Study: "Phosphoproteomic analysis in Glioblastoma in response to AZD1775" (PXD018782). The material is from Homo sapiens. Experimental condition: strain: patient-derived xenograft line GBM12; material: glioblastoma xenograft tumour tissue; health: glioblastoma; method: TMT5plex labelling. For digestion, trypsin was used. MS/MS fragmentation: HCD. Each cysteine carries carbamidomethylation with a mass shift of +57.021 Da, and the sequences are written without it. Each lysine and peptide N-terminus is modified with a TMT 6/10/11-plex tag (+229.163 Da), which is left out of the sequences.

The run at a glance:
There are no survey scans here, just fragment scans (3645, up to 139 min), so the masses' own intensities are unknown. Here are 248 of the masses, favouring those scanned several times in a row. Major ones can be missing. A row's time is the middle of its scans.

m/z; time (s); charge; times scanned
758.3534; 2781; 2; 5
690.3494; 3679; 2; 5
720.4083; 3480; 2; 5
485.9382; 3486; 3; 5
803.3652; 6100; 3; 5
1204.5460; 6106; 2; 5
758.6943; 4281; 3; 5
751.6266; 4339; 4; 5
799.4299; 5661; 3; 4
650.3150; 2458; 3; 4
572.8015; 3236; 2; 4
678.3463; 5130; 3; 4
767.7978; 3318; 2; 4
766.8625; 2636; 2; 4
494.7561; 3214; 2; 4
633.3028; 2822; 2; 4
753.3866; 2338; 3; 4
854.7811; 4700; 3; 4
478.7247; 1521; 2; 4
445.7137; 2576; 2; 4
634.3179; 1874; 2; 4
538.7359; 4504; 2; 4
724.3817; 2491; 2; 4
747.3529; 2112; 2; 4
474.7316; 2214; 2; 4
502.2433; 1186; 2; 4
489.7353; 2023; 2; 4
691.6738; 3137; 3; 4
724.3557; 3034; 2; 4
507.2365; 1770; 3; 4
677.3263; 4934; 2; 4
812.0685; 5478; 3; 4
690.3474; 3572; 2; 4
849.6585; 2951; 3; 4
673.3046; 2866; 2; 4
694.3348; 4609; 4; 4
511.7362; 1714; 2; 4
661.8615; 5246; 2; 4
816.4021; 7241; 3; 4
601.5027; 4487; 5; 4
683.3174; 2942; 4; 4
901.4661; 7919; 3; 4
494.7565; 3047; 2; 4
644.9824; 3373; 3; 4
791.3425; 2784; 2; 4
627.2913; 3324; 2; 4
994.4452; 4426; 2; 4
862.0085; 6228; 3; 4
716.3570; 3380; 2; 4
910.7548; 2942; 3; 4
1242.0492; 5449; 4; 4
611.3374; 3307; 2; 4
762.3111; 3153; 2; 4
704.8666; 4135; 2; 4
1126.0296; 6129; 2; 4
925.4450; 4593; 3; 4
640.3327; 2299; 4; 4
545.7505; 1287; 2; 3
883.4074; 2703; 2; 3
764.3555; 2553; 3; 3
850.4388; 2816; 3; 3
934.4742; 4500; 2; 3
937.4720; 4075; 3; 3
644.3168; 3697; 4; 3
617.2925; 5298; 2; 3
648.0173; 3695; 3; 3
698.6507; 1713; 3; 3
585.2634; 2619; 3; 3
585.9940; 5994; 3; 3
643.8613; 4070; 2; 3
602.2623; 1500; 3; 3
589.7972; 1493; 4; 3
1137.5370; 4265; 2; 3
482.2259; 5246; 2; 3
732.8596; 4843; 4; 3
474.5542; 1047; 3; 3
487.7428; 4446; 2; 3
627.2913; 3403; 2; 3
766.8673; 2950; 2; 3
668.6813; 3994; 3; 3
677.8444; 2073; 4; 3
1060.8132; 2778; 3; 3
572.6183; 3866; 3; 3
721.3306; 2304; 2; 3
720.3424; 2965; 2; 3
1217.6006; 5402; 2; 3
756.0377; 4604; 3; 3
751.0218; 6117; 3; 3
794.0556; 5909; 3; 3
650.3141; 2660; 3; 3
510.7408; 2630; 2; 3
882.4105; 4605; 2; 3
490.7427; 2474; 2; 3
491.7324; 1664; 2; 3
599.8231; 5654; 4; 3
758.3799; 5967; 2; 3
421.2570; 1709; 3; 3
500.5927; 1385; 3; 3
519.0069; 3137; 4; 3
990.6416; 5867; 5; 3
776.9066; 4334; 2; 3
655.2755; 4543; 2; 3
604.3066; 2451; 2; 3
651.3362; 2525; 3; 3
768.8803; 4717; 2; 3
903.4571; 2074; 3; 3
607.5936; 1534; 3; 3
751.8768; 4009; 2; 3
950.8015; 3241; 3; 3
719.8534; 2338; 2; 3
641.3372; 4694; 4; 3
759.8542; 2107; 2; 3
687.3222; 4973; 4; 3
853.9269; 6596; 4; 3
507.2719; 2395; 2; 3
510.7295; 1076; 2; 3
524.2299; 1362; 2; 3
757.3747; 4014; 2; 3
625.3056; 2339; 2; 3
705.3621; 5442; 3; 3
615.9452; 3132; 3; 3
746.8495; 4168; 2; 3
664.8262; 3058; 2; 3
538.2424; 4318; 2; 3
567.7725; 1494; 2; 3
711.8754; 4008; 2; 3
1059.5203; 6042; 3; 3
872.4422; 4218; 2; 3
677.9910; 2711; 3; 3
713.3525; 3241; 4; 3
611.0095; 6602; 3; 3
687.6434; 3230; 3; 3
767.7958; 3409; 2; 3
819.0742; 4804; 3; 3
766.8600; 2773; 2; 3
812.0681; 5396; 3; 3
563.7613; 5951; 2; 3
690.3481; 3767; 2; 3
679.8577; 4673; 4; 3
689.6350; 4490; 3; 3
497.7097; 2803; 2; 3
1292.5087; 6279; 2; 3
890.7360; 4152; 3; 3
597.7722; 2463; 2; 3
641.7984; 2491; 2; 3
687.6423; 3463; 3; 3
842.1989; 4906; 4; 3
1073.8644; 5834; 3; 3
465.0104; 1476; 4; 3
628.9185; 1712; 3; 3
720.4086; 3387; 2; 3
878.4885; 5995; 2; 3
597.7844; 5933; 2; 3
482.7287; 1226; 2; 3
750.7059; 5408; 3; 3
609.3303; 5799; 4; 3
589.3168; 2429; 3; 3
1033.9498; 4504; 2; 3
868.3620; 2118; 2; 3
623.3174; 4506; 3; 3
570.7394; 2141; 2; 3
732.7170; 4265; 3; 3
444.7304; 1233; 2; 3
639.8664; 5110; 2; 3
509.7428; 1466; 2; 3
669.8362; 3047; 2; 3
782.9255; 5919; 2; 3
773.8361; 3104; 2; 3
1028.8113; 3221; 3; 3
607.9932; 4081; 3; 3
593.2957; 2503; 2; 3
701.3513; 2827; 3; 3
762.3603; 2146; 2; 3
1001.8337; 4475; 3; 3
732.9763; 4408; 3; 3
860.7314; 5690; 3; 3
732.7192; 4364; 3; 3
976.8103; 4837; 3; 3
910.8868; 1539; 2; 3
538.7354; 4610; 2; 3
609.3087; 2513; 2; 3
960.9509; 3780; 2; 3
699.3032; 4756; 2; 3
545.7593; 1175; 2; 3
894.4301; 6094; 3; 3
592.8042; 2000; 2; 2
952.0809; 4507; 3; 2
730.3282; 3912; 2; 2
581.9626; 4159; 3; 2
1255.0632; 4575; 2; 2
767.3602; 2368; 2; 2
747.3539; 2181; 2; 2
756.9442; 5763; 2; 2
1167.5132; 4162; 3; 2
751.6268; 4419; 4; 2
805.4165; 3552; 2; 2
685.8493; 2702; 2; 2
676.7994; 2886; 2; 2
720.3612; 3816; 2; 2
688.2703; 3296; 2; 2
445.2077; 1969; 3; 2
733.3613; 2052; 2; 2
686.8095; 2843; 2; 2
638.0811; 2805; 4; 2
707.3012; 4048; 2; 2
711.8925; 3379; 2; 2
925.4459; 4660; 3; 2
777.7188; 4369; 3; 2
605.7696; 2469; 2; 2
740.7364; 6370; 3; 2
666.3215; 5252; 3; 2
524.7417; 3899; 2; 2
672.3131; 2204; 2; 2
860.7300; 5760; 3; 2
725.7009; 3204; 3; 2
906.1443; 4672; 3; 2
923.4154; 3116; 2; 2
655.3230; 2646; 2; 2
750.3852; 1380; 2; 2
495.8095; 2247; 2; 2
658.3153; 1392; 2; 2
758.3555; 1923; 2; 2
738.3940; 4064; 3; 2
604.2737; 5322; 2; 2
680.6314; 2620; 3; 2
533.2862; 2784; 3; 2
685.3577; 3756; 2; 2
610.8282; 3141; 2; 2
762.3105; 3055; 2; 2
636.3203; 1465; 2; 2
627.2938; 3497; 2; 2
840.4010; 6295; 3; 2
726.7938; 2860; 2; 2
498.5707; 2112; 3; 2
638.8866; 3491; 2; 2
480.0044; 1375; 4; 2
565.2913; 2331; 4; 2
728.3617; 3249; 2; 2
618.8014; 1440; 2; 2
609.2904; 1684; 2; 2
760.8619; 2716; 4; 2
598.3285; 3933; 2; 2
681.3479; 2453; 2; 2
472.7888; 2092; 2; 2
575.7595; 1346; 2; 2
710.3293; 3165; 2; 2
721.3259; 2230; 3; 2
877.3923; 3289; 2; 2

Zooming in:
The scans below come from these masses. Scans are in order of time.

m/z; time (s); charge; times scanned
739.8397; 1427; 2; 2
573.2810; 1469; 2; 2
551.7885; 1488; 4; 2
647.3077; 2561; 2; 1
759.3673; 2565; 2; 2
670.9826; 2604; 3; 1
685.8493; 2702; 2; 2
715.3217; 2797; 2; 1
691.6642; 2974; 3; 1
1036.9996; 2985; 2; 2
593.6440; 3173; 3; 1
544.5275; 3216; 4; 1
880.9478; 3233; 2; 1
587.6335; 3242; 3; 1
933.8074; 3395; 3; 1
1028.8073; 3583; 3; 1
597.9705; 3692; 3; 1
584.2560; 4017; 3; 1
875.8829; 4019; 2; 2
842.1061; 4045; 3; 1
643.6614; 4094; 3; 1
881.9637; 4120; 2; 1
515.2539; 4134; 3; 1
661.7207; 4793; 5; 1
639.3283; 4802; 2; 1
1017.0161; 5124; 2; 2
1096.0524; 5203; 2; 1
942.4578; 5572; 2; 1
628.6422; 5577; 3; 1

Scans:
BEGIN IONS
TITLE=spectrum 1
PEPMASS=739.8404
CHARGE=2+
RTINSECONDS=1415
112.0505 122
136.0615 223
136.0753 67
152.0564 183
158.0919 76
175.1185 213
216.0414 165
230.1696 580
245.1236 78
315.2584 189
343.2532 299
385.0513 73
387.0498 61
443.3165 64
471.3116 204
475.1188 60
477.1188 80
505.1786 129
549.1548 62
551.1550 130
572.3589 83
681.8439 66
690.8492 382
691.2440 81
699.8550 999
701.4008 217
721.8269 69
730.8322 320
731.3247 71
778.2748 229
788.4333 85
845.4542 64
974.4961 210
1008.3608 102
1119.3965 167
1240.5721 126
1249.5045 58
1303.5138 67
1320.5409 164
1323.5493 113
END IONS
Top candidate: LQTESGEY[Phospho]SR
Estimated confidence: confident
Alternative assignments: nothing close
Fragment annotation: 175.12 = y1+, 505.18 = y3+, 691.24 = y5+, 778.27 = y6+, 1008.36 = y8+, 343.25 = b1+, 471.31 = b2+, 572.36 = b3+, 701.40 = b4+, 788.43 = b5+, 845.45 = b6+, 974.50 = b7+, 158.09 = y1-NH3+, 245.12 = y2-NH3+, 1119.40 = y9-NH3+, 315.26 = a1+, 443.32 = a2+, 690.85 = parent-H3PO4++, 730.83 = parent-H2O++, 731.32 = parent-NH3++, 136.08 = immonium Y, 216.04 = immonium Y(ph), 230.17 = tag ion

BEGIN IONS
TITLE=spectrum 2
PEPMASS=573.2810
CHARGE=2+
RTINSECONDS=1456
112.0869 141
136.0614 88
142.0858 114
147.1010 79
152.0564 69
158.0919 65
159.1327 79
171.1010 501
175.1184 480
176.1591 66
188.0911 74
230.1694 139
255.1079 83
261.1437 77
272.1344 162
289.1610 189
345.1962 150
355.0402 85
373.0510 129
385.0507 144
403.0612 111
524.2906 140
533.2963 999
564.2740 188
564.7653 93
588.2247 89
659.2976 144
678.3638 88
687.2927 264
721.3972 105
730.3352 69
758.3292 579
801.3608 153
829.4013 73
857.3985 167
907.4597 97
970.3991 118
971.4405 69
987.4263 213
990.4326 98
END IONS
Top candidate: DY[Phospho]VAVNR
Estimated confidence: confident
Alternative assignments: nothing close
Fragment annotation: 175.12 = y1+, 289.16 = y2+, 801.36 = y6+, 345.20 = b1+, 588.22 = b2+, 687.29 = b3+, 758.33 = b4+, 857.40 = b5+, 971.44 = b6+, 158.09 = y1-NH3+, 272.13 = y2-NH3+, 659.30 = a3+, 730.34 = a4+, 829.40 = a5+, 524.29 = parent-H3PO4++, 564.27 = parent-H2O++, 564.77 = parent-NH3++, 112.09 = immonium R-NH3, 230.17 = tag ion

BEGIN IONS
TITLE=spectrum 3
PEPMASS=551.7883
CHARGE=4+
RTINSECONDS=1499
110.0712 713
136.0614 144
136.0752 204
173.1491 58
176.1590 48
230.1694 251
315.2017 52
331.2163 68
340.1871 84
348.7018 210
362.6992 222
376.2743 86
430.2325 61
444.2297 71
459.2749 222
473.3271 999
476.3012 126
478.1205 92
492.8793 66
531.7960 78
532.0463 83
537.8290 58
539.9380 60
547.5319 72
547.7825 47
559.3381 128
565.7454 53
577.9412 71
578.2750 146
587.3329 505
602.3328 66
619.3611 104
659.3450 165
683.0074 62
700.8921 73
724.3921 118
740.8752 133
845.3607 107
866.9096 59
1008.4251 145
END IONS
Top candidate: TQQHYY[Phospho]EKDPK
Estimated confidence: probable
Alternative assignments: nothing close
Fragment annotation: 376.27 = y1+, 473.33 = y2+, 537.83 = y5++, 659.35 = y6++, 740.88 = y7++, 539.94 = y8+++, 331.22 = b1+, 459.27 = b2+, 587.33 = b3+, 724.39 = b4+, 362.70 = b4++, 444.23 = b5++, 565.75 = b6++, 577.94 = b9+++, 559.34 = a3+, 547.53 = parent-NH3++++, 602.33 = internal EKD, 845.36 = internal Y[Phospho]EKD, 110.07 = immonium H, 136.08 = immonium Y, 230.17 = tag ion, 547.78 = parent-NH3++++ 13C, 578.28 = b9+++ 13C

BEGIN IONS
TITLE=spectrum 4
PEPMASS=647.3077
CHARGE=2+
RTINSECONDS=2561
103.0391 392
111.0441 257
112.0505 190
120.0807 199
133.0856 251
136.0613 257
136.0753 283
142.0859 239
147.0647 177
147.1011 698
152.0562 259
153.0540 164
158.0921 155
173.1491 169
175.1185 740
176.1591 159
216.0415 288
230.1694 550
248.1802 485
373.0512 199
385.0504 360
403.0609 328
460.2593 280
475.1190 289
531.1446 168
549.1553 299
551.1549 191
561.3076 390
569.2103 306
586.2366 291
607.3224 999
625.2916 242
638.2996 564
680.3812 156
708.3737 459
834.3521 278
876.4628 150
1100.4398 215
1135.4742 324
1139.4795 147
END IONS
Top candidate: TETFPAY[Phospho]R
Estimated confidence: confident
Alternative assignments: nothing close
Fragment annotation: 175.12 = y1+, 586.24 = y4+, 834.35 = y6+, 460.26 = b2+, 561.31 = b3+, 708.37 = b4+, 876.46 = b6+, 158.09 = y1-NH3+, 569.21 = y4-NH3+, 680.38 = a4+, 638.30 = parent-H2O++, 120.08 = immonium F, 136.08 = immonium Y, 216.04 = immonium Y(ph), 230.17 = tag ion

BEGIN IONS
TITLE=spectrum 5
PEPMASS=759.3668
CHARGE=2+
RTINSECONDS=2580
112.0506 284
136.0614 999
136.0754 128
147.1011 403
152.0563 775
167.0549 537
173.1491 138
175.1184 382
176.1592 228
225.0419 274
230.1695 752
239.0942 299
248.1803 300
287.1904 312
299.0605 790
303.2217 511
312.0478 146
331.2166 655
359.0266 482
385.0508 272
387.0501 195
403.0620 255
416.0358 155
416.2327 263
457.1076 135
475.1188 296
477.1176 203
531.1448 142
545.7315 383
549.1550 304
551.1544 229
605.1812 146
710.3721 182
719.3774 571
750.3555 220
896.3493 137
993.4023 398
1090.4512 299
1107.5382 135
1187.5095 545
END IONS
Top candidate: TPPPYSVY[Phospho]ER
Estimated confidence: likely
Alternative assignments: TPPPY[Phospho]SVYER (unlikely)
Too few site-determining ions to place the modification firmly.
Fragment annotation for the first candidate: 175.12 = y1+, 896.35 = y6+, 993.40 = y7+, 1090.45 = y8+, 545.73 = y8++, 1187.51 = y9+, 331.22 = b1+, 303.22 = a1+, 710.37 = parent-H3PO4++, 750.36 = parent-H2O++, 136.08 = immonium Y, 230.17 = tag ion

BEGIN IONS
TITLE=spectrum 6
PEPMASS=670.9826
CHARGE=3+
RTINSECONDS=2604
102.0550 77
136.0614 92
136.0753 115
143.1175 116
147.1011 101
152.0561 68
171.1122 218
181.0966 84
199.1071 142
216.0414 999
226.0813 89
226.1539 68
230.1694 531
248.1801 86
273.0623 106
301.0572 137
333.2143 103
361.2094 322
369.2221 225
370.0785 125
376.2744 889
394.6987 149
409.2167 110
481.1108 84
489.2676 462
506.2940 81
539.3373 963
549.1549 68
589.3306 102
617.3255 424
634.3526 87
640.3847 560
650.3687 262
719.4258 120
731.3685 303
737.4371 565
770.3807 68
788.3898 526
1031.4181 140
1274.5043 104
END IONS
Top candidate: MQQNGY[Phospho]ENPTYK
Estimated confidence: confident
Alternative assignments: nothing close
Fragment annotation: 376.27 = y1+, 539.34 = y2+, 640.38 = y3+, 737.44 = y4+, 369.22 = y4++, 361.21 = b1+, 489.27 = b2+, 617.33 = b3+, 731.37 = b4+, 788.39 = b5+, 1031.42 = b6+, 1274.50 = b8+, 719.43 = y4-H2O+, 770.38 = b5-H2O+, 333.21 = a1+, 589.33 = a3+, 171.11 = internal PT-CO, 181.10 = internal PT-H2O, 199.11 = internal PT, 273.06 = internal GY[Phospho]-CO, 301.06 = internal GY[Phospho], 102.06 = immonium E, 136.08 = immonium Y, 216.04 = immonium Y(ph), 230.17 = tag ion

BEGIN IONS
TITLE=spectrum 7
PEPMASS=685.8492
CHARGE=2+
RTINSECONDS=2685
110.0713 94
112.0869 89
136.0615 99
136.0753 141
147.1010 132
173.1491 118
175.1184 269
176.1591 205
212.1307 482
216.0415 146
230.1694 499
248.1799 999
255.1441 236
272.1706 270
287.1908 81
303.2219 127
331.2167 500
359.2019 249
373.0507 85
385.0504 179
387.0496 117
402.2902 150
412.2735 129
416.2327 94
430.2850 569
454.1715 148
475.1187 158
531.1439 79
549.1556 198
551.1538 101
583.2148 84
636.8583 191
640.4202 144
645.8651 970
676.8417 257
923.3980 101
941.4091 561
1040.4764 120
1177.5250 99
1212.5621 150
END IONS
Top candidate: TVPLY[Phospho]ESPR
Estimated confidence: confident
Alternative assignments: nothing close
Fragment annotation: 175.12 = y1+, 272.17 = y2+, 359.20 = y3+, 941.41 = y7+, 1040.48 = y8+, 331.22 = b1+, 430.29 = b2+, 640.42 = b4+, 255.14 = y2-NH3+, 923.40 = y7-H2O+, 412.27 = b2-H2O+, 303.22 = a1+, 402.29 = a2+, 636.86 = parent-H3PO4++, 676.84 = parent-H2O++, 454.17 = internal PLY[Phospho], 583.21 = internal PLY[Phospho]E, 112.09 = immonium R-NH3, 136.08 = immonium Y, 216.04 = immonium Y(ph), 230.17 = tag ion

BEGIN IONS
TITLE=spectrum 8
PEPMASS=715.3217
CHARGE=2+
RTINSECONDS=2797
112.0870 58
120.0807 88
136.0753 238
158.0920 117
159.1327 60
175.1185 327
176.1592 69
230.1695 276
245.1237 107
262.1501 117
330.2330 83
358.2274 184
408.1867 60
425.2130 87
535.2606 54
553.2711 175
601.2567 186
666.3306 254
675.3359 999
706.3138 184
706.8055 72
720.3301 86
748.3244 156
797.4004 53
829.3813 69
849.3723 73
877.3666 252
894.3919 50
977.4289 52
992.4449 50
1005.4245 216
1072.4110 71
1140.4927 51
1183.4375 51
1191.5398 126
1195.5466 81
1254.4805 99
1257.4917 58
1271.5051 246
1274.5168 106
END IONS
Top candidate: QY[Phospho]FEQYSR
Estimated confidence: confident
Alternative assignments: nothing close
Fragment annotation: 175.12 = y1+, 262.15 = y2+, 425.21 = y3+, 553.27 = y4+, 829.38 = y6+, 1072.41 = y7+, 358.23 = b1+, 601.26 = b2+, 748.32 = b3+, 877.37 = b4+, 1005.42 = b5+, 158.09 = y1-NH3+, 245.12 = y2-NH3+, 408.19 = y3-NH3+, 535.26 = y4-H2O+, 330.23 = a1+, 720.33 = a3+, 849.37 = a4+, 977.43 = a5+, 666.33 = parent-H3PO4++, 706.31 = parent-H2O++, 706.81 = parent-NH3++, 112.09 = immonium R-NH3, 120.08 = immonium F, 136.08 = immonium Y, 230.17 = tag ion

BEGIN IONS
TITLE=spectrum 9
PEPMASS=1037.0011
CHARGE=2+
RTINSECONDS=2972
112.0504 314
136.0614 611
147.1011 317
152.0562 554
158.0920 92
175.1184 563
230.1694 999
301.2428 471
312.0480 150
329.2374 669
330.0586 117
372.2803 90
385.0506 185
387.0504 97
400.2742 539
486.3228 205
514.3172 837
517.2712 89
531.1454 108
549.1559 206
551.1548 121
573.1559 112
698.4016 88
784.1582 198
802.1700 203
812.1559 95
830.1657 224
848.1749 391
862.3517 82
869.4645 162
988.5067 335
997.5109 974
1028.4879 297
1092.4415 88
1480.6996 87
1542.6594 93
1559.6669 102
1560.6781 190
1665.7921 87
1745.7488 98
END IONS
Top candidate: VANPSGNLTETY[Phospho]VQDR
Estimated confidence: likely
Alternative assignments: nothing close
Fragment annotation: 175.12 = y1+, 517.27 = y4+, 1559.67 = y13+, 329.24 = b1+, 400.27 = b2+, 514.32 = b3+, 698.40 = b5+, 869.46 = b7+, 158.09 = y1-NH3+, 301.24 = a1+, 372.28 = a2+, 486.32 = a3+, 1028.49 = parent-NH3++, 230.17 = tag ion, 1560.68 = y13+ 13C

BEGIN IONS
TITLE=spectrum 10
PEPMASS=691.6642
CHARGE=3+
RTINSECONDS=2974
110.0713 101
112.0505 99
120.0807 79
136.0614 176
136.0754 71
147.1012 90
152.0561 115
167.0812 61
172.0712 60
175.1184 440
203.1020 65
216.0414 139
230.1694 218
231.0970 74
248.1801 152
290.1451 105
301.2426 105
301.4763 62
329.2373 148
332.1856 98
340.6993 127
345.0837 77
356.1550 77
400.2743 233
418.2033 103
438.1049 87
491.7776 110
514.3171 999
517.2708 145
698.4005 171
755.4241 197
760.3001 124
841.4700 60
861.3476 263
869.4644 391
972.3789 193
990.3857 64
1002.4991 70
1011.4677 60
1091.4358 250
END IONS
Top candidate: VANPSGNLTETY[Phospho]VQDR
Estimated confidence: confident
Alternative assignments: nothing close
Fragment annotation: 175.12 = y1+, 290.15 = y2+, 418.20 = y3+, 517.27 = y4+, 760.30 = y5+, 861.35 = y6+, 990.39 = y7+, 1091.44 = y8+, 329.24 = b1+, 400.27 = b2+, 514.32 = b3+, 698.40 = b5+, 755.42 = b6+, 869.46 = b7+, 972.38 = y7-H2O+, 301.24 = a1+, 841.47 = a7+, 172.07 = internal GN, 203.10 = internal TE-CO, 231.10 = internal TE, 345.08 = internal TY[Phospho], 356.16 = internal NPSG, 136.08 = immonium Y, 216.04 = immonium Y(ph), 230.17 = tag ion

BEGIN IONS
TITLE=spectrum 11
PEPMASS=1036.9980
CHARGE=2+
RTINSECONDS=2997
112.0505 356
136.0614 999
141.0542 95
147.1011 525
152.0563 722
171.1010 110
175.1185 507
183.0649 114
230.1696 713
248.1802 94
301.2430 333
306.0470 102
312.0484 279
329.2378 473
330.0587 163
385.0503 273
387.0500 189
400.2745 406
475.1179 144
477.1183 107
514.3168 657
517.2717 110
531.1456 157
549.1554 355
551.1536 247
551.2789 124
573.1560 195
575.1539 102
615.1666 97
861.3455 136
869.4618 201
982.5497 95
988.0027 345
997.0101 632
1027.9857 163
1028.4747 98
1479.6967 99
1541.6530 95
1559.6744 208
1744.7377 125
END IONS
The same neutral mass as scan 10, in a different charge state and at about the same time. The peaks in common include that scan's b1+, b2+, b3+, b7+, y1+, y4+ and y6+.
Top candidate: VANPSGNLTETY[Phospho]VQDR
Estimated confidence: confident
Alternative assignments: nothing close
Fragment annotation: 175.12 = y1+, 517.27 = y4+, 861.35 = y6+, 1559.67 = y13+, 1744.74 = y15+, 329.24 = b1+, 400.27 = b2+, 514.32 = b3+, 869.46 = b7+, 982.55 = b8+, 1541.65 = y13-H2O+, 301.24 = a1+, 988.00 = parent-H3PO4++, 1027.99 = parent-H2O++, 1028.47 = parent-NH3++, 230.17 = tag ion

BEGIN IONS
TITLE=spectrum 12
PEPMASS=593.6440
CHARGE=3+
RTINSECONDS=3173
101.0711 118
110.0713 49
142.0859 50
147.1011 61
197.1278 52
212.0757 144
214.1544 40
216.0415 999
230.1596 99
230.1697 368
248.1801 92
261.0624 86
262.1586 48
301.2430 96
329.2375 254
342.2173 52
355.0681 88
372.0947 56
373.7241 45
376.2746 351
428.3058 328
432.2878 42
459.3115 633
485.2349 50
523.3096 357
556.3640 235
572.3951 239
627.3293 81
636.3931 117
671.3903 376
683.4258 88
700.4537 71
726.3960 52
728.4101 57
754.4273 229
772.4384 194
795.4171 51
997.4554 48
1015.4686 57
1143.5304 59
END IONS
Top candidate: VVQDTY[Phospho]QIM[Oxidation]K
Estimated confidence: confident
Alternative assignments: nothing close
Fragment annotation: 376.27 = y1+, 523.31 = y2+, 262.16 = y2++, 636.39 = y3+, 329.24 = b1+, 428.31 = b2+, 556.36 = b3+, 671.39 = b4+, 772.44 = b5+, 1015.47 = b6+, 1143.53 = b7+, 459.31 = y2-CH4SO+, 230.16 = y2-CH4SO++, 572.40 = y3-CH4SO+, 700.45 = y4-CH4SO+, 754.43 = b5-H2O+, 997.46 = b6-H2O+, 301.24 = a1+, 372.09 = internal Y[Phospho]Q, 101.07 = immonium Q, 216.04 = immonium Y(ph), 230.17 = tag ion

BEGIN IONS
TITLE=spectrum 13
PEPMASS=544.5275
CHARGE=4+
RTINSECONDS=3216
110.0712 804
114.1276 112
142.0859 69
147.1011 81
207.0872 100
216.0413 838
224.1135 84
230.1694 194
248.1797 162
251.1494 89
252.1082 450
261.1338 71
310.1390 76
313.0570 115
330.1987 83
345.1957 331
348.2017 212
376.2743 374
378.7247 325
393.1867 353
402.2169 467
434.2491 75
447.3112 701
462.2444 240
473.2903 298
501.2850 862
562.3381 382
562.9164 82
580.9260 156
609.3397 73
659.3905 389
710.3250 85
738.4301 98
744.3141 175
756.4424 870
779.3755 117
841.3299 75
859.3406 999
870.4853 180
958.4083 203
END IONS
Top candidate: DGVY[Phospho]DVPLHNPPDAK
Estimated confidence: confident
Alternative assignments: nothing close
Fragment annotation: 376.27 = y1+, 447.31 = y2+, 562.34 = y3+, 659.39 = y4+, 330.20 = y4++, 756.44 = y5+, 378.72 = y5++, 870.49 = y6+, 609.34 = y9++, 345.20 = b1+, 402.22 = b2+, 501.29 = b3+, 744.31 = b4+, 859.34 = b5+, 958.41 = b6+, 710.33 = b10++, 738.43 = y5-H2O+, 841.33 = b5-H2O+, 473.29 = a3+, 224.11 = internal HN-CO, 251.15 = internal LH, 252.11 = internal HN, 310.14 = internal PPD, 348.20 = internal PLH, 462.24 = internal PLHN, 110.07 = immonium H, 216.04 = immonium Y(ph), 230.17 = tag ion

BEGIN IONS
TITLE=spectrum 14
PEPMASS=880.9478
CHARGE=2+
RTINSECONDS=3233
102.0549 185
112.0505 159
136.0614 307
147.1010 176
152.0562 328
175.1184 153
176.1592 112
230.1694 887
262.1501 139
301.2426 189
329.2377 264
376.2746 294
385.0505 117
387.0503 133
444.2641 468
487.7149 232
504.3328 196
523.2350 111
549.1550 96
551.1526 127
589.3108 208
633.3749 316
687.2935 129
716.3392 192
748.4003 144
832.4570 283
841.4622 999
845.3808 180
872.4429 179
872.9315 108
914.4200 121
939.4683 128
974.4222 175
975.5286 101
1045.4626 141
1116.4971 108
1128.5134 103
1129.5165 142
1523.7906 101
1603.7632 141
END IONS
Top candidate: VDY[Phospho]VQVDEQK
Estimated confidence: confident
Alternative assignments: nothing close
Fragment annotation: 376.27 = y1+, 504.33 = y2+, 633.37 = y3+, 748.40 = y4+, 975.53 = y6+, 329.24 = b1+, 444.26 = b2+, 687.29 = b3+, 914.42 = b5+, 1128.51 = b7+, 301.24 = a1+, 102.05 = immonium E, 230.17 = tag ion, 1129.52 = b7+ 13C

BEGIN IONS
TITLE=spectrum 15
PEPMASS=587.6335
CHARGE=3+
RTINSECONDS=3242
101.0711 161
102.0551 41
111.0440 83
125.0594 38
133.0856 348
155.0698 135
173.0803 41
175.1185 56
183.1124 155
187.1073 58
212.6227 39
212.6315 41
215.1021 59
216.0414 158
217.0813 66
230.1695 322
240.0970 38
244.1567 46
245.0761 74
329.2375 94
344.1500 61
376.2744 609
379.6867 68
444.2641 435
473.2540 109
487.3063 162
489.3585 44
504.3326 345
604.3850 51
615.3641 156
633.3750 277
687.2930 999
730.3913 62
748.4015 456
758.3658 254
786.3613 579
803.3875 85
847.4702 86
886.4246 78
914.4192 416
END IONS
Same neutral mass as scan 14, in a different charge state and at about the same time. The peaks in common include that scan's b1+, b2+, b3+, b5+, y1+, y2+, y3+ and y4+.
Top candidate: VDY[Phospho]VQVDEQK
Estimated confidence: confident
Alternative assignments: nothing close
Fragment annotation: 376.27 = y1+, 504.33 = y2+, 633.38 = y3+, 748.40 = y4+, 847.47 = y5+, 329.24 = b1+, 444.26 = b2+, 687.29 = b3+, 786.36 = b4+, 914.42 = b5+, 487.31 = y2-NH3+, 244.16 = y2-NH3++, 615.36 = y3-H2O+, 730.39 = y4-H2O+, 758.37 = a4+, 886.42 = a5+, 187.11 = internal VD-CO, 215.10 = internal VD, 217.08 = internal DE-CO, 245.08 = internal DE, 101.07 = immonium Q, 102.06 = immonium E, 216.04 = immonium Y(ph), 230.17 = tag ion

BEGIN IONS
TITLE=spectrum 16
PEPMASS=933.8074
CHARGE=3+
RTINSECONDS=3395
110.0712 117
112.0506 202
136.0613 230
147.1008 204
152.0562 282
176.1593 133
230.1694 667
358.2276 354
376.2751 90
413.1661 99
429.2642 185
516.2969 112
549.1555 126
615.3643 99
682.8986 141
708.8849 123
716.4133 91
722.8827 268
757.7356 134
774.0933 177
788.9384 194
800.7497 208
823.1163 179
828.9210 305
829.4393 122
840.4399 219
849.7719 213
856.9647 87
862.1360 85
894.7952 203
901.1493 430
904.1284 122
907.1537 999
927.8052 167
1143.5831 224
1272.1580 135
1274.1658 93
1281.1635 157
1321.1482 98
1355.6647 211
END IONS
Top candidate: QASVTY[Phospho]QKPDKQEEFYA
Estimated confidence: confident
Alternative assignments: nothing close
Fragment annotation: 1143.58 = y7+, 1355.66 = y9+, 856.96 = y10++, 358.23 = b1+, 429.26 = b2+, 516.30 = b3+, 615.36 = b4+, 716.41 = b5+, 722.88 = b8++, 828.92 = b10++, 1274.17 = b15++, 901.15 = parent-H3PO4+++, 927.81 = parent-H2O+++, 230.17 = tag ion

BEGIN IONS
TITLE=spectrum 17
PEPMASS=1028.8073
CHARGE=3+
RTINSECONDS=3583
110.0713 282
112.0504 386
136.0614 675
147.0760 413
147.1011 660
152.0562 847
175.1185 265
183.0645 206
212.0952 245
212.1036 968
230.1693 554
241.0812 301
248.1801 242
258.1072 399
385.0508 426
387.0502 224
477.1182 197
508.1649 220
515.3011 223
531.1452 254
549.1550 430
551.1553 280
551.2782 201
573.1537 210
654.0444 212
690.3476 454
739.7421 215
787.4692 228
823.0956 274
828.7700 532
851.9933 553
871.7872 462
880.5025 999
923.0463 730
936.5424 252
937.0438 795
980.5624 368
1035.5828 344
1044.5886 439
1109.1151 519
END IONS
Top candidate: KLEKEEEEGISQES[Phospho]S[Phospho]EEEQ
Estimated confidence: probable
Alternative assignments: nothing close
Fragment annotation: 147.08 = y1+, 787.47 = b7++, 851.99 = b8++, 880.50 = b9++, 937.04 = b10++, 980.56 = b11++, 1044.59 = b12++, 1109.12 = b13++, 258.11 = y2-H2O+, 1035.58 = b12-H2O++, 230.17 = tag ion

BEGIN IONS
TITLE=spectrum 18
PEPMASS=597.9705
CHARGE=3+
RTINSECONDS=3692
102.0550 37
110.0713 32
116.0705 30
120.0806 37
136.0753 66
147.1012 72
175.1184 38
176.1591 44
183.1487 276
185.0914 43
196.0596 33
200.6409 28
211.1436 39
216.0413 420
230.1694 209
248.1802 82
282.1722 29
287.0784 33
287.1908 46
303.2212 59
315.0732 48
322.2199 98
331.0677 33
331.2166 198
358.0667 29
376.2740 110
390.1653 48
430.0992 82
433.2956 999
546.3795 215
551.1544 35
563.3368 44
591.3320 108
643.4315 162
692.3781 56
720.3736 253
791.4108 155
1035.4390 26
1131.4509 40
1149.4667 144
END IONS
Top candidate: TPYEAY[Phospho]DPIGK
Estimated confidence: confident
Alternative assignments: nothing close
Fragment annotation: 376.27 = y1+, 433.30 = y2+, 546.38 = y3+, 643.43 = y4+, 322.22 = y4++, 331.22 = b1+, 591.33 = b3+, 720.37 = b4+, 791.41 = b5+, 1149.47 = b7+, 1131.45 = b7-H2O+, 303.22 = a1+, 563.34 = a3+, 692.38 = a4+, 183.15 = internal PI-CO, 211.14 = internal PI, 287.08 = internal AY[Phospho]-CO, 315.07 = internal AY[Phospho], 390.17 = internal PYE, 430.10 = internal AY[Phospho]D, 102.06 = immonium E, 136.08 = immonium Y, 216.04 = immonium Y(ph), 230.17 = tag ion

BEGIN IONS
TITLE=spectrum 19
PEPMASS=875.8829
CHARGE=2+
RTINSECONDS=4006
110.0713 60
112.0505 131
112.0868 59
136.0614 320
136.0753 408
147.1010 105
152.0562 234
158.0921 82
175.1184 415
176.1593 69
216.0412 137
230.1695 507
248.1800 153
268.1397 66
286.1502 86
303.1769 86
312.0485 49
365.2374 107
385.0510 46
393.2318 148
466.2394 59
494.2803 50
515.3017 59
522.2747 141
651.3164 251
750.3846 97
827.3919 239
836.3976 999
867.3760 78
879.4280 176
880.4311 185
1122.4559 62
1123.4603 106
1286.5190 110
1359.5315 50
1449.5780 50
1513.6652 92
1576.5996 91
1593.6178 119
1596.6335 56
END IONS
Top candidate: YEEVEY[Phospho]YYQR
Estimated confidence: probable
Alternative assignments: nothing close
Fragment annotation: 175.12 = y1+, 303.18 = y2+, 466.24 = y3+, 393.23 = b1+, 522.27 = b2+, 651.32 = b3+, 750.38 = b4+, 879.43 = b5+, 1122.46 = b6+, 158.09 = y1-NH3+, 286.15 = y2-NH3+, 365.24 = a1+, 494.28 = a2+, 112.09 = immonium R-NH3, 136.08 = immonium Y, 216.04 = immonium Y(ph), 230.17 = tag ion, 880.43 = b5+ 13C

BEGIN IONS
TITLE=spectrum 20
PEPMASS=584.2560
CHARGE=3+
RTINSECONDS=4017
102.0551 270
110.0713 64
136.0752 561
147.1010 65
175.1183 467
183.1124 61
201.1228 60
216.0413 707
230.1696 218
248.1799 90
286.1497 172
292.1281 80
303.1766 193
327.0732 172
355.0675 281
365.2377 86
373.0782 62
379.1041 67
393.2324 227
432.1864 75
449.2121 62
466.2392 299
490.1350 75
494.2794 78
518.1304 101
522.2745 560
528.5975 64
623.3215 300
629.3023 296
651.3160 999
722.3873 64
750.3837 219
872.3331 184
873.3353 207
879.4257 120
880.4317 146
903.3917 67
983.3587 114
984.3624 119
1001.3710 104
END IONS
Same neutral mass as scan 19, in a different charge state and at about the same time. Shared peaks include scan 19's b1+, b2+, b3+, b4+, b5+, y1+, y2+ and y3+.
Top candidate: YEEVEY[Phospho]YYQR
Estimated confidence: probable
Alternative assignments: nothing close
Fragment annotation: 175.12 = y1+, 303.18 = y2+, 466.24 = y3+, 629.30 = y4+, 872.33 = y5+, 1001.37 = y6+, 393.23 = b1+, 522.27 = b2+, 651.32 = b3+, 750.38 = b4+, 879.43 = b5+, 286.15 = y2-NH3+, 449.21 = y3-NH3+, 983.36 = y6-H2O+, 365.24 = a1+, 494.28 = a2+, 623.32 = a3+, 722.39 = a4+, 292.13 = internal YQ, 355.07 = internal EY[Phospho]-H2O, 373.08 = internal EY[Phospho], 102.06 = immonium E, 136.08 = immonium Y, 216.04 = immonium Y(ph), 230.17 = tag ion, 984.36 = y6-H2O+ 13C

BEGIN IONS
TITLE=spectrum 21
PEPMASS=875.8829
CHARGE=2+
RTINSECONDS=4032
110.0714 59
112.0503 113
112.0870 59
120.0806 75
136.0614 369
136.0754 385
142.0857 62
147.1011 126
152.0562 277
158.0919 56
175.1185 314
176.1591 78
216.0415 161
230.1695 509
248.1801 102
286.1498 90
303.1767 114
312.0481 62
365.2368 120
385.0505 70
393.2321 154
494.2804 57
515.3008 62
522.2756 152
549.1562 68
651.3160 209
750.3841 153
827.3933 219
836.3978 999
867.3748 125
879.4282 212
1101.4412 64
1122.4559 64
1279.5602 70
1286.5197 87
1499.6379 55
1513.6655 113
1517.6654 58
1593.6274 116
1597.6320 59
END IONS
Same precursor as scan 19 and at about the same time. The peaks in common include scan 19's b1+, b2+, b3+, b4+, b5+, b6+, y1+ and y2+.
Top candidate: YEEVEY[Phospho]YYQR
Estimated confidence: probable
Alternative assignments: nothing close
Fragment annotation: 175.12 = y1+, 303.18 = y2+, 393.23 = b1+, 522.28 = b2+, 651.32 = b3+, 750.38 = b4+, 879.43 = b5+, 1122.46 = b6+, 158.09 = y1-NH3+, 286.15 = y2-NH3+, 365.24 = a1+, 494.28 = a2+, 112.09 = immonium R-NH3, 136.08 = immonium Y, 216.04 = immonium Y(ph), 230.17 = tag ion

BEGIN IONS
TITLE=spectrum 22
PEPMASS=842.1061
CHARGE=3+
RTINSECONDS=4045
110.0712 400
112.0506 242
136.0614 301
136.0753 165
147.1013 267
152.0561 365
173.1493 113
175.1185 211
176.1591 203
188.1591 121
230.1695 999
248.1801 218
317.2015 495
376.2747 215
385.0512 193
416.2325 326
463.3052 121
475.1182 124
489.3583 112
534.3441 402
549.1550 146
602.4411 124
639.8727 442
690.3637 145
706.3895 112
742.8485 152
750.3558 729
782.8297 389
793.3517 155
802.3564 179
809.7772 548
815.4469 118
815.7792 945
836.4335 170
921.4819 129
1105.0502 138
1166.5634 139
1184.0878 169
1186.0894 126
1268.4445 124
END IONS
Top candidate: SPFEVY[Phospho]VDKSQGDASK
Estimated confidence: confident
Alternative assignments: nothing close
Fragment annotation: 376.27 = y1+, 463.31 = y2+, 534.34 = y3+, 706.39 = y5+, 921.48 = y7+, 639.87 = y8++, 317.20 = b1+, 690.36 = b4+, 136.08 = immonium Y, 230.17 = tag ion

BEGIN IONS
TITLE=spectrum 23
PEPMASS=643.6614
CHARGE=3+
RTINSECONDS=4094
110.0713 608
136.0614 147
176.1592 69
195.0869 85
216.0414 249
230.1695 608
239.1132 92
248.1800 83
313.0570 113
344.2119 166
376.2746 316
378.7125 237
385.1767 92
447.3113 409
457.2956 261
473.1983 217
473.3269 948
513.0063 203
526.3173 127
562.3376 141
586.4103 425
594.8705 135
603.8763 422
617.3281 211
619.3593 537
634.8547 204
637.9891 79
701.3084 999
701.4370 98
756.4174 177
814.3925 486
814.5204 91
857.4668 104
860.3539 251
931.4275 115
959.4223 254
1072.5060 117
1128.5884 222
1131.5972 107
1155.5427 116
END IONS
Top candidate: NICY[Phospho]VITHGDAK
Estimated confidence: confident
Alternative assignments: nothing close
Fragment annotation: 376.27 = y1+, 447.31 = y2+, 562.34 = y3+, 619.36 = y4+, 756.42 = y5+, 378.71 = y5++, 857.47 = y6+, 344.21 = b1+, 457.30 = b2+, 617.33 = b3+, 860.35 = b4+, 959.42 = b5+, 1072.51 = b6+, 1155.54 = b7-H2O+, 931.43 = a5+, 637.99 = parent-NH3+++, 110.07 = immonium H, 216.04 = immonium Y(ph), 230.17 = tag ion

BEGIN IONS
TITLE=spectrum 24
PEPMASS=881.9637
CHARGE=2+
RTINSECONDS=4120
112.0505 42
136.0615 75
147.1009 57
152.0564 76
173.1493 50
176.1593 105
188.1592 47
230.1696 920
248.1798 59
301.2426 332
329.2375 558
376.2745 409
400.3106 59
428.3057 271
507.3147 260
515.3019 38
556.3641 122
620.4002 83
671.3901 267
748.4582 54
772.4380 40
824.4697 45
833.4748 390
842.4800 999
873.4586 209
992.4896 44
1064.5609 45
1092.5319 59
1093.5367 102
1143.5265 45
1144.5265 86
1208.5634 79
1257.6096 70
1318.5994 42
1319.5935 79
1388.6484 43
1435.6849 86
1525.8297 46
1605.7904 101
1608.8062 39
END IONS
Relative to scan 12, the neutral mass is about 16.00 Da lighter. Recurring here: scan 12's b1+, b2+, b3+, b4+, b5+, b7+ and y1+. Shifted by that mass: scan 12's y2+ to 507.31, y3+ to 620.40.
Top candidate: VVQDTY[Phospho]QIMK
Estimated confidence: confident
Alternative assignments: nothing close
Fragment annotation: 376.27 = y1+, 507.31 = y2+, 620.40 = y3+, 748.46 = y4+, 1092.53 = y6+, 329.24 = b1+, 428.31 = b2+, 556.36 = b3+, 671.39 = b4+, 772.44 = b5+, 1143.53 = b7+, 1318.60 = y8-NH3+, 301.24 = a1+, 400.31 = a2+, 230.17 = tag ion

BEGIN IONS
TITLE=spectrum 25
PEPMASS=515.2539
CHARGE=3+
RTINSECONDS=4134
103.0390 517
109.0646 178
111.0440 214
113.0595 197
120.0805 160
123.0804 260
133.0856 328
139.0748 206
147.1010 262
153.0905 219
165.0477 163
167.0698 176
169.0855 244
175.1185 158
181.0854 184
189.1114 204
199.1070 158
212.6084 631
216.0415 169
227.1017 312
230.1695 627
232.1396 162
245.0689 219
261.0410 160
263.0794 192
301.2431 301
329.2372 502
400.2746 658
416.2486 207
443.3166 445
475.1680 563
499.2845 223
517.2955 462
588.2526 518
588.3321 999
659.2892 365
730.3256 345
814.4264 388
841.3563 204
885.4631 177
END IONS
Top candidate: WTAPEAALY[Phospho]GR
Estimated confidence: confident
Alternative assignments: nothing close
Fragment annotation: 175.12 = y1+, 232.14 = y2+, 475.17 = y3+, 588.25 = y4+, 659.29 = y5+, 730.33 = y6+, 416.25 = b1+, 517.30 = b2+, 588.33 = b3+, 814.43 = b5+, 885.46 = b6+, 841.36 = y7-H2O+, 499.28 = b2-H2O+, 216.04 = immonium Y(ph), 230.17 = tag ion

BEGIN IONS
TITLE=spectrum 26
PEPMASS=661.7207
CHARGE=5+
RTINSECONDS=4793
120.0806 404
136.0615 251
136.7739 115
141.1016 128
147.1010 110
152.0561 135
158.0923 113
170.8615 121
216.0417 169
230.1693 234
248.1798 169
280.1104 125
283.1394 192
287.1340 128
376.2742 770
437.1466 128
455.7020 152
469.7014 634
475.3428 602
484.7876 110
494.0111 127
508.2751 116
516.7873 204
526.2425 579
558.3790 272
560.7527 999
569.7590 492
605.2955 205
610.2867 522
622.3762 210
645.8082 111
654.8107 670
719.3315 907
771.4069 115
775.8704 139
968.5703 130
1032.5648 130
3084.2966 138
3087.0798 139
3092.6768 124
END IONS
Top candidate: AY[Phospho]HEQLSVAEITNACFEPANQM[Oxidation]VK
Estimated confidence: probable
Alternative assignments: nothing close
Fragment annotation: 376.27 = y1+, 475.34 = y2+, 622.38 = y3+, 1032.56 = y7+, 516.79 = y7++, 469.70 = b5++, 526.24 = b6++, 569.76 = b7++, 654.81 = b9++, 719.33 = b10++, 775.87 = b11++, 558.38 = y3-CH4SO+, 968.57 = y7-CH4SO+, 484.79 = y7-CH4SO++, 508.28 = y7-NH3++, 560.75 = b7-H2O++, 610.29 = b8-H2O++, 645.81 = b9-H2O++, 283.14 = internal PAN, 287.13 = internal TNA, 437.15 = internal CFE, 120.08 = immonium F, 216.04 = immonium Y(ph), 230.17 = tag ion

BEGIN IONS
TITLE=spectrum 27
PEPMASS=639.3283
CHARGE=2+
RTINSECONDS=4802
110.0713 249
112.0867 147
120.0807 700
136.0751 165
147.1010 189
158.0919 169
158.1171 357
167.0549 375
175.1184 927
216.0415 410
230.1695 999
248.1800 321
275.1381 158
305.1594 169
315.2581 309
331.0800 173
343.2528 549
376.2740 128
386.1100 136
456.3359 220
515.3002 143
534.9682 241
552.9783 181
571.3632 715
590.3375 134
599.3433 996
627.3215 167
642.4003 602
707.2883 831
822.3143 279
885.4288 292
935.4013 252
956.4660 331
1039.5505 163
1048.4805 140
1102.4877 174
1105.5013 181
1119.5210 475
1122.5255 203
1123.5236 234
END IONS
Top candidate: LIDAY[Phospho]AFR
Estimated confidence: confident
Alternative assignments: nothing close
Fragment annotation: 175.12 = y1+, 707.29 = y5+, 822.31 = y6+, 935.40 = y7+, 343.25 = b1+, 456.34 = b2+, 571.36 = b3+, 642.40 = b4+, 885.43 = b5+, 956.47 = b6+, 158.09 = y1-NH3+, 305.16 = y2-NH3+, 315.26 = a1+, 590.34 = parent-H3PO4++, 386.11 = internal AY[Phospho]A, 112.09 = immonium R-NH3, 120.08 = immonium F, 136.08 = immonium Y, 216.04 = immonium Y(ph), 230.17 = tag ion

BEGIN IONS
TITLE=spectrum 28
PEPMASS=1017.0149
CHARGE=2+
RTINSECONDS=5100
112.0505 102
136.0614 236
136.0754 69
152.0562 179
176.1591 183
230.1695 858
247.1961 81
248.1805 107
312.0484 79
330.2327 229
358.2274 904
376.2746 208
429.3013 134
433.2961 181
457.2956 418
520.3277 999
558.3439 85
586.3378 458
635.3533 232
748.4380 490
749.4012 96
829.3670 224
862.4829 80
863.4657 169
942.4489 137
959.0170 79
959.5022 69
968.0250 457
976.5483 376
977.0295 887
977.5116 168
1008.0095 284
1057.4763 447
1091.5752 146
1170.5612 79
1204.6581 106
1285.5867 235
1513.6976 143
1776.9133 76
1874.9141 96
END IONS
Top candidate: QVEY[Phospho]LDLDLDSGK
Estimated confidence: confident
Alternative assignments: nothing close
Fragment annotation: 376.27 = y1+, 433.30 = y2+, 520.33 = y3+, 635.35 = y4+, 748.44 = y5+, 863.47 = y6+, 976.55 = y7+, 1091.58 = y8+, 1204.66 = y9+, 358.23 = b1+, 457.30 = b2+, 586.34 = b3+, 829.37 = b4+, 942.45 = b5+, 1057.48 = b6+, 1170.56 = b7+, 1285.59 = b8+, 1513.70 = b10+, 330.23 = a1+, 429.30 = a2+, 558.34 = a3+, 968.03 = parent-H3PO4++, 1008.01 = parent-H2O++, 136.08 = immonium Y, 230.17 = tag ion

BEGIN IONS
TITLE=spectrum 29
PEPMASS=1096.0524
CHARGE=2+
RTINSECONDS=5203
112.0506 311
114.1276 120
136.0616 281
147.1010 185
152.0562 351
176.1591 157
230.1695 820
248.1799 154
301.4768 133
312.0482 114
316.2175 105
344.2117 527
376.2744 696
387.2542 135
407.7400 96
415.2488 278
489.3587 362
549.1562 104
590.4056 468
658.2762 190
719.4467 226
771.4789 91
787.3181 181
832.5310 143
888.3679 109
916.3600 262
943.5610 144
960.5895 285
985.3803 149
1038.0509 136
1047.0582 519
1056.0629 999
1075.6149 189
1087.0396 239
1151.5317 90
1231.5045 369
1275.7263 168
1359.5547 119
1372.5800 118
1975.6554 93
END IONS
Top candidate: NAY[Phospho]EESLDQLETLK
Estimated confidence: confident
Alternative assignments: nothing close
Fragment annotation: 376.27 = y1+, 489.36 = y2+, 590.41 = y3+, 719.45 = y4+, 832.53 = y5+, 960.59 = y6+, 1075.61 = y7+, 1275.73 = y9+, 344.21 = b1+, 415.25 = b2+, 658.28 = b3+, 787.32 = b4+, 916.36 = b5+, 1231.50 = b8+, 1359.55 = b9+, 943.56 = y6-NH3+, 985.38 = b6-H2O+, 316.22 = a1+, 387.25 = a2+, 888.37 = a5+, 1047.06 = parent-H3PO4++, 1087.04 = parent-H2O++, 230.17 = tag ion

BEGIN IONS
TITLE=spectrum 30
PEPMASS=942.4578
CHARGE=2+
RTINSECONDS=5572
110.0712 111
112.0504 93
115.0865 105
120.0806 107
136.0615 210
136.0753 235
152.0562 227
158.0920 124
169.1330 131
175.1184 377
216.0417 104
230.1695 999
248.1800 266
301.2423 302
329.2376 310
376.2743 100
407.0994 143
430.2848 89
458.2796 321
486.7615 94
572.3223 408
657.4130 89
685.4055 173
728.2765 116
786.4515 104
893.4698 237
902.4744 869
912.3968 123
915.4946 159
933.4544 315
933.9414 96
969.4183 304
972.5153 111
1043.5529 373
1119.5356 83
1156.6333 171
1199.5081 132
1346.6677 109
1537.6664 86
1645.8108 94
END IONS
Top candidate: VENLTEGAIY[Phospho]YFR
Estimated confidence: possible
Alternative assignments: VENLTEGAIYY[Phospho]FR (possible)
Too few site-determining ions to place the modification firmly.
Fragment annotation for the first candidate: 175.12 = y1+, 728.28 = y4+, 912.40 = y6+, 969.42 = y7+, 1199.51 = y9+, 329.24 = b1+, 458.28 = b2+, 572.32 = b3+, 685.41 = b4+, 786.45 = b5+, 915.49 = b6+, 972.52 = b7+, 1043.55 = b8+, 1156.63 = b9+, 158.09 = y1-NH3+, 1537.67 = y12-H2O+, 301.24 = a1+, 430.28 = a2+, 657.41 = a4+, 893.47 = parent-H3PO4++, 933.45 = parent-H2O++, 933.94 = parent-NH3++, 407.10 = internal Y[Phospho]Y, 120.08 = immonium F, 136.08 = immonium Y, 216.04 = immonium Y(ph), 230.17 = tag ion

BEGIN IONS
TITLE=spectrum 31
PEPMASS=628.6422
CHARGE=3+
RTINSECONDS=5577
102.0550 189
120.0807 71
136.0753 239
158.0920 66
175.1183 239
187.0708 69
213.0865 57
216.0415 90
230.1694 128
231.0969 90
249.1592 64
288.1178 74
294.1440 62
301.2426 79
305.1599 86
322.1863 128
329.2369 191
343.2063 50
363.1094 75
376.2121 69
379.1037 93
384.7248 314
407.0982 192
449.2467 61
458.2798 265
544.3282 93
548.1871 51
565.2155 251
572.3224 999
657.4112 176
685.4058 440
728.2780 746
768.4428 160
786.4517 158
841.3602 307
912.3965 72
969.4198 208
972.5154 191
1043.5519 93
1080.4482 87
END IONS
Top candidate: VENLTEGAIYY[Phospho]FR
Estimated confidence: confident
Alternative assignments: nothing close
Fragment annotation: 175.12 = y1+, 322.19 = y2+, 565.22 = y3+, 728.28 = y4+, 841.36 = y5+, 912.40 = y6+, 969.42 = y7+, 329.24 = b1+, 458.28 = b2+, 572.32 = b3+, 685.41 = b4+, 786.45 = b5+, 972.52 = b7+, 1043.55 = b8+, 158.09 = y1-NH3+, 305.16 = y2-NH3+, 548.19 = y3-NH3+, 1080.45 = y8-H2O+, 768.44 = b5-H2O+, 301.24 = a1+, 544.33 = a3+, 657.41 = a4+, 187.07 = internal EG, 213.09 = internal TE-H2O, 231.10 = internal TE, 288.12 = internal TEG, 379.10 = internal YY[Phospho]-CO, 407.10 = internal YY[Phospho], 102.06 = immonium E, 120.08 = immonium F, 136.08 = immonium Y, 216.04 = immonium Y(ph), 230.17 = tag ion

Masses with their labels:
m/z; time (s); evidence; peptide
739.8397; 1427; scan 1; LQTESGEY[Phospho]SR
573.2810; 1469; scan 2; DY[Phospho]VAVNR
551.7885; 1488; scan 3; TQQHYY[Phospho]EKDPK
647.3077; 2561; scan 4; TETFPAY[Phospho]R
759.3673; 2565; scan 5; TPPPYSVY[Phospho]ER (site uncertain)
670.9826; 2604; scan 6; MQQNGY[Phospho]ENPTYK
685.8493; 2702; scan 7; TVPLY[Phospho]ESPR
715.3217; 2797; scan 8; QY[Phospho]FEQYSR
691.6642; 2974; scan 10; VANPSGNLTETY[Phospho]VQDR
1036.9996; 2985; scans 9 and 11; VANPSGNLTETY[Phospho]VQDR
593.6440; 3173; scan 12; VVQDTY[Phospho]QIM[Oxidation]K
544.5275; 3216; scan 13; DGVY[Phospho]DVPLHNPPDAK
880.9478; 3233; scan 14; VDY[Phospho]VQVDEQK
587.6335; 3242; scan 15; VDY[Phospho]VQVDEQK
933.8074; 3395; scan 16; QASVTY[Phospho]QKPDKQEEFYA
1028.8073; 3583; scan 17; KLEKEEEEGISQES[Phospho]S[Phospho]EEEQ
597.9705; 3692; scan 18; TPYEAY[Phospho]DPIGK
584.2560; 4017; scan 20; YEEVEY[Phospho]YYQR
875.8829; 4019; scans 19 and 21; YEEVEY[Phospho]YYQR
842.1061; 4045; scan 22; SPFEVY[Phospho]VDKSQGDASK
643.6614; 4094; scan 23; NICY[Phospho]VITHGDAK
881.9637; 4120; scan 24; VVQDTY[Phospho]QIMK
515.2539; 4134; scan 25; WTAPEAALY[Phospho]GR
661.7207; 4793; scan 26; AY[Phospho]HEQLSVAEITNACFEPANQM[Oxidation]VK
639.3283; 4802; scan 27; LIDAY[Phospho]AFR
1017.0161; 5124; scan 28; QVEY[Phospho]LDLDLDSGK
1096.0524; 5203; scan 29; NAY[Phospho]EESLDQLETLK
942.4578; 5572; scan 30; VENLTEGAIY[Phospho]YFR (site uncertain)
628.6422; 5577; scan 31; VENLTEGAIYY[Phospho]FR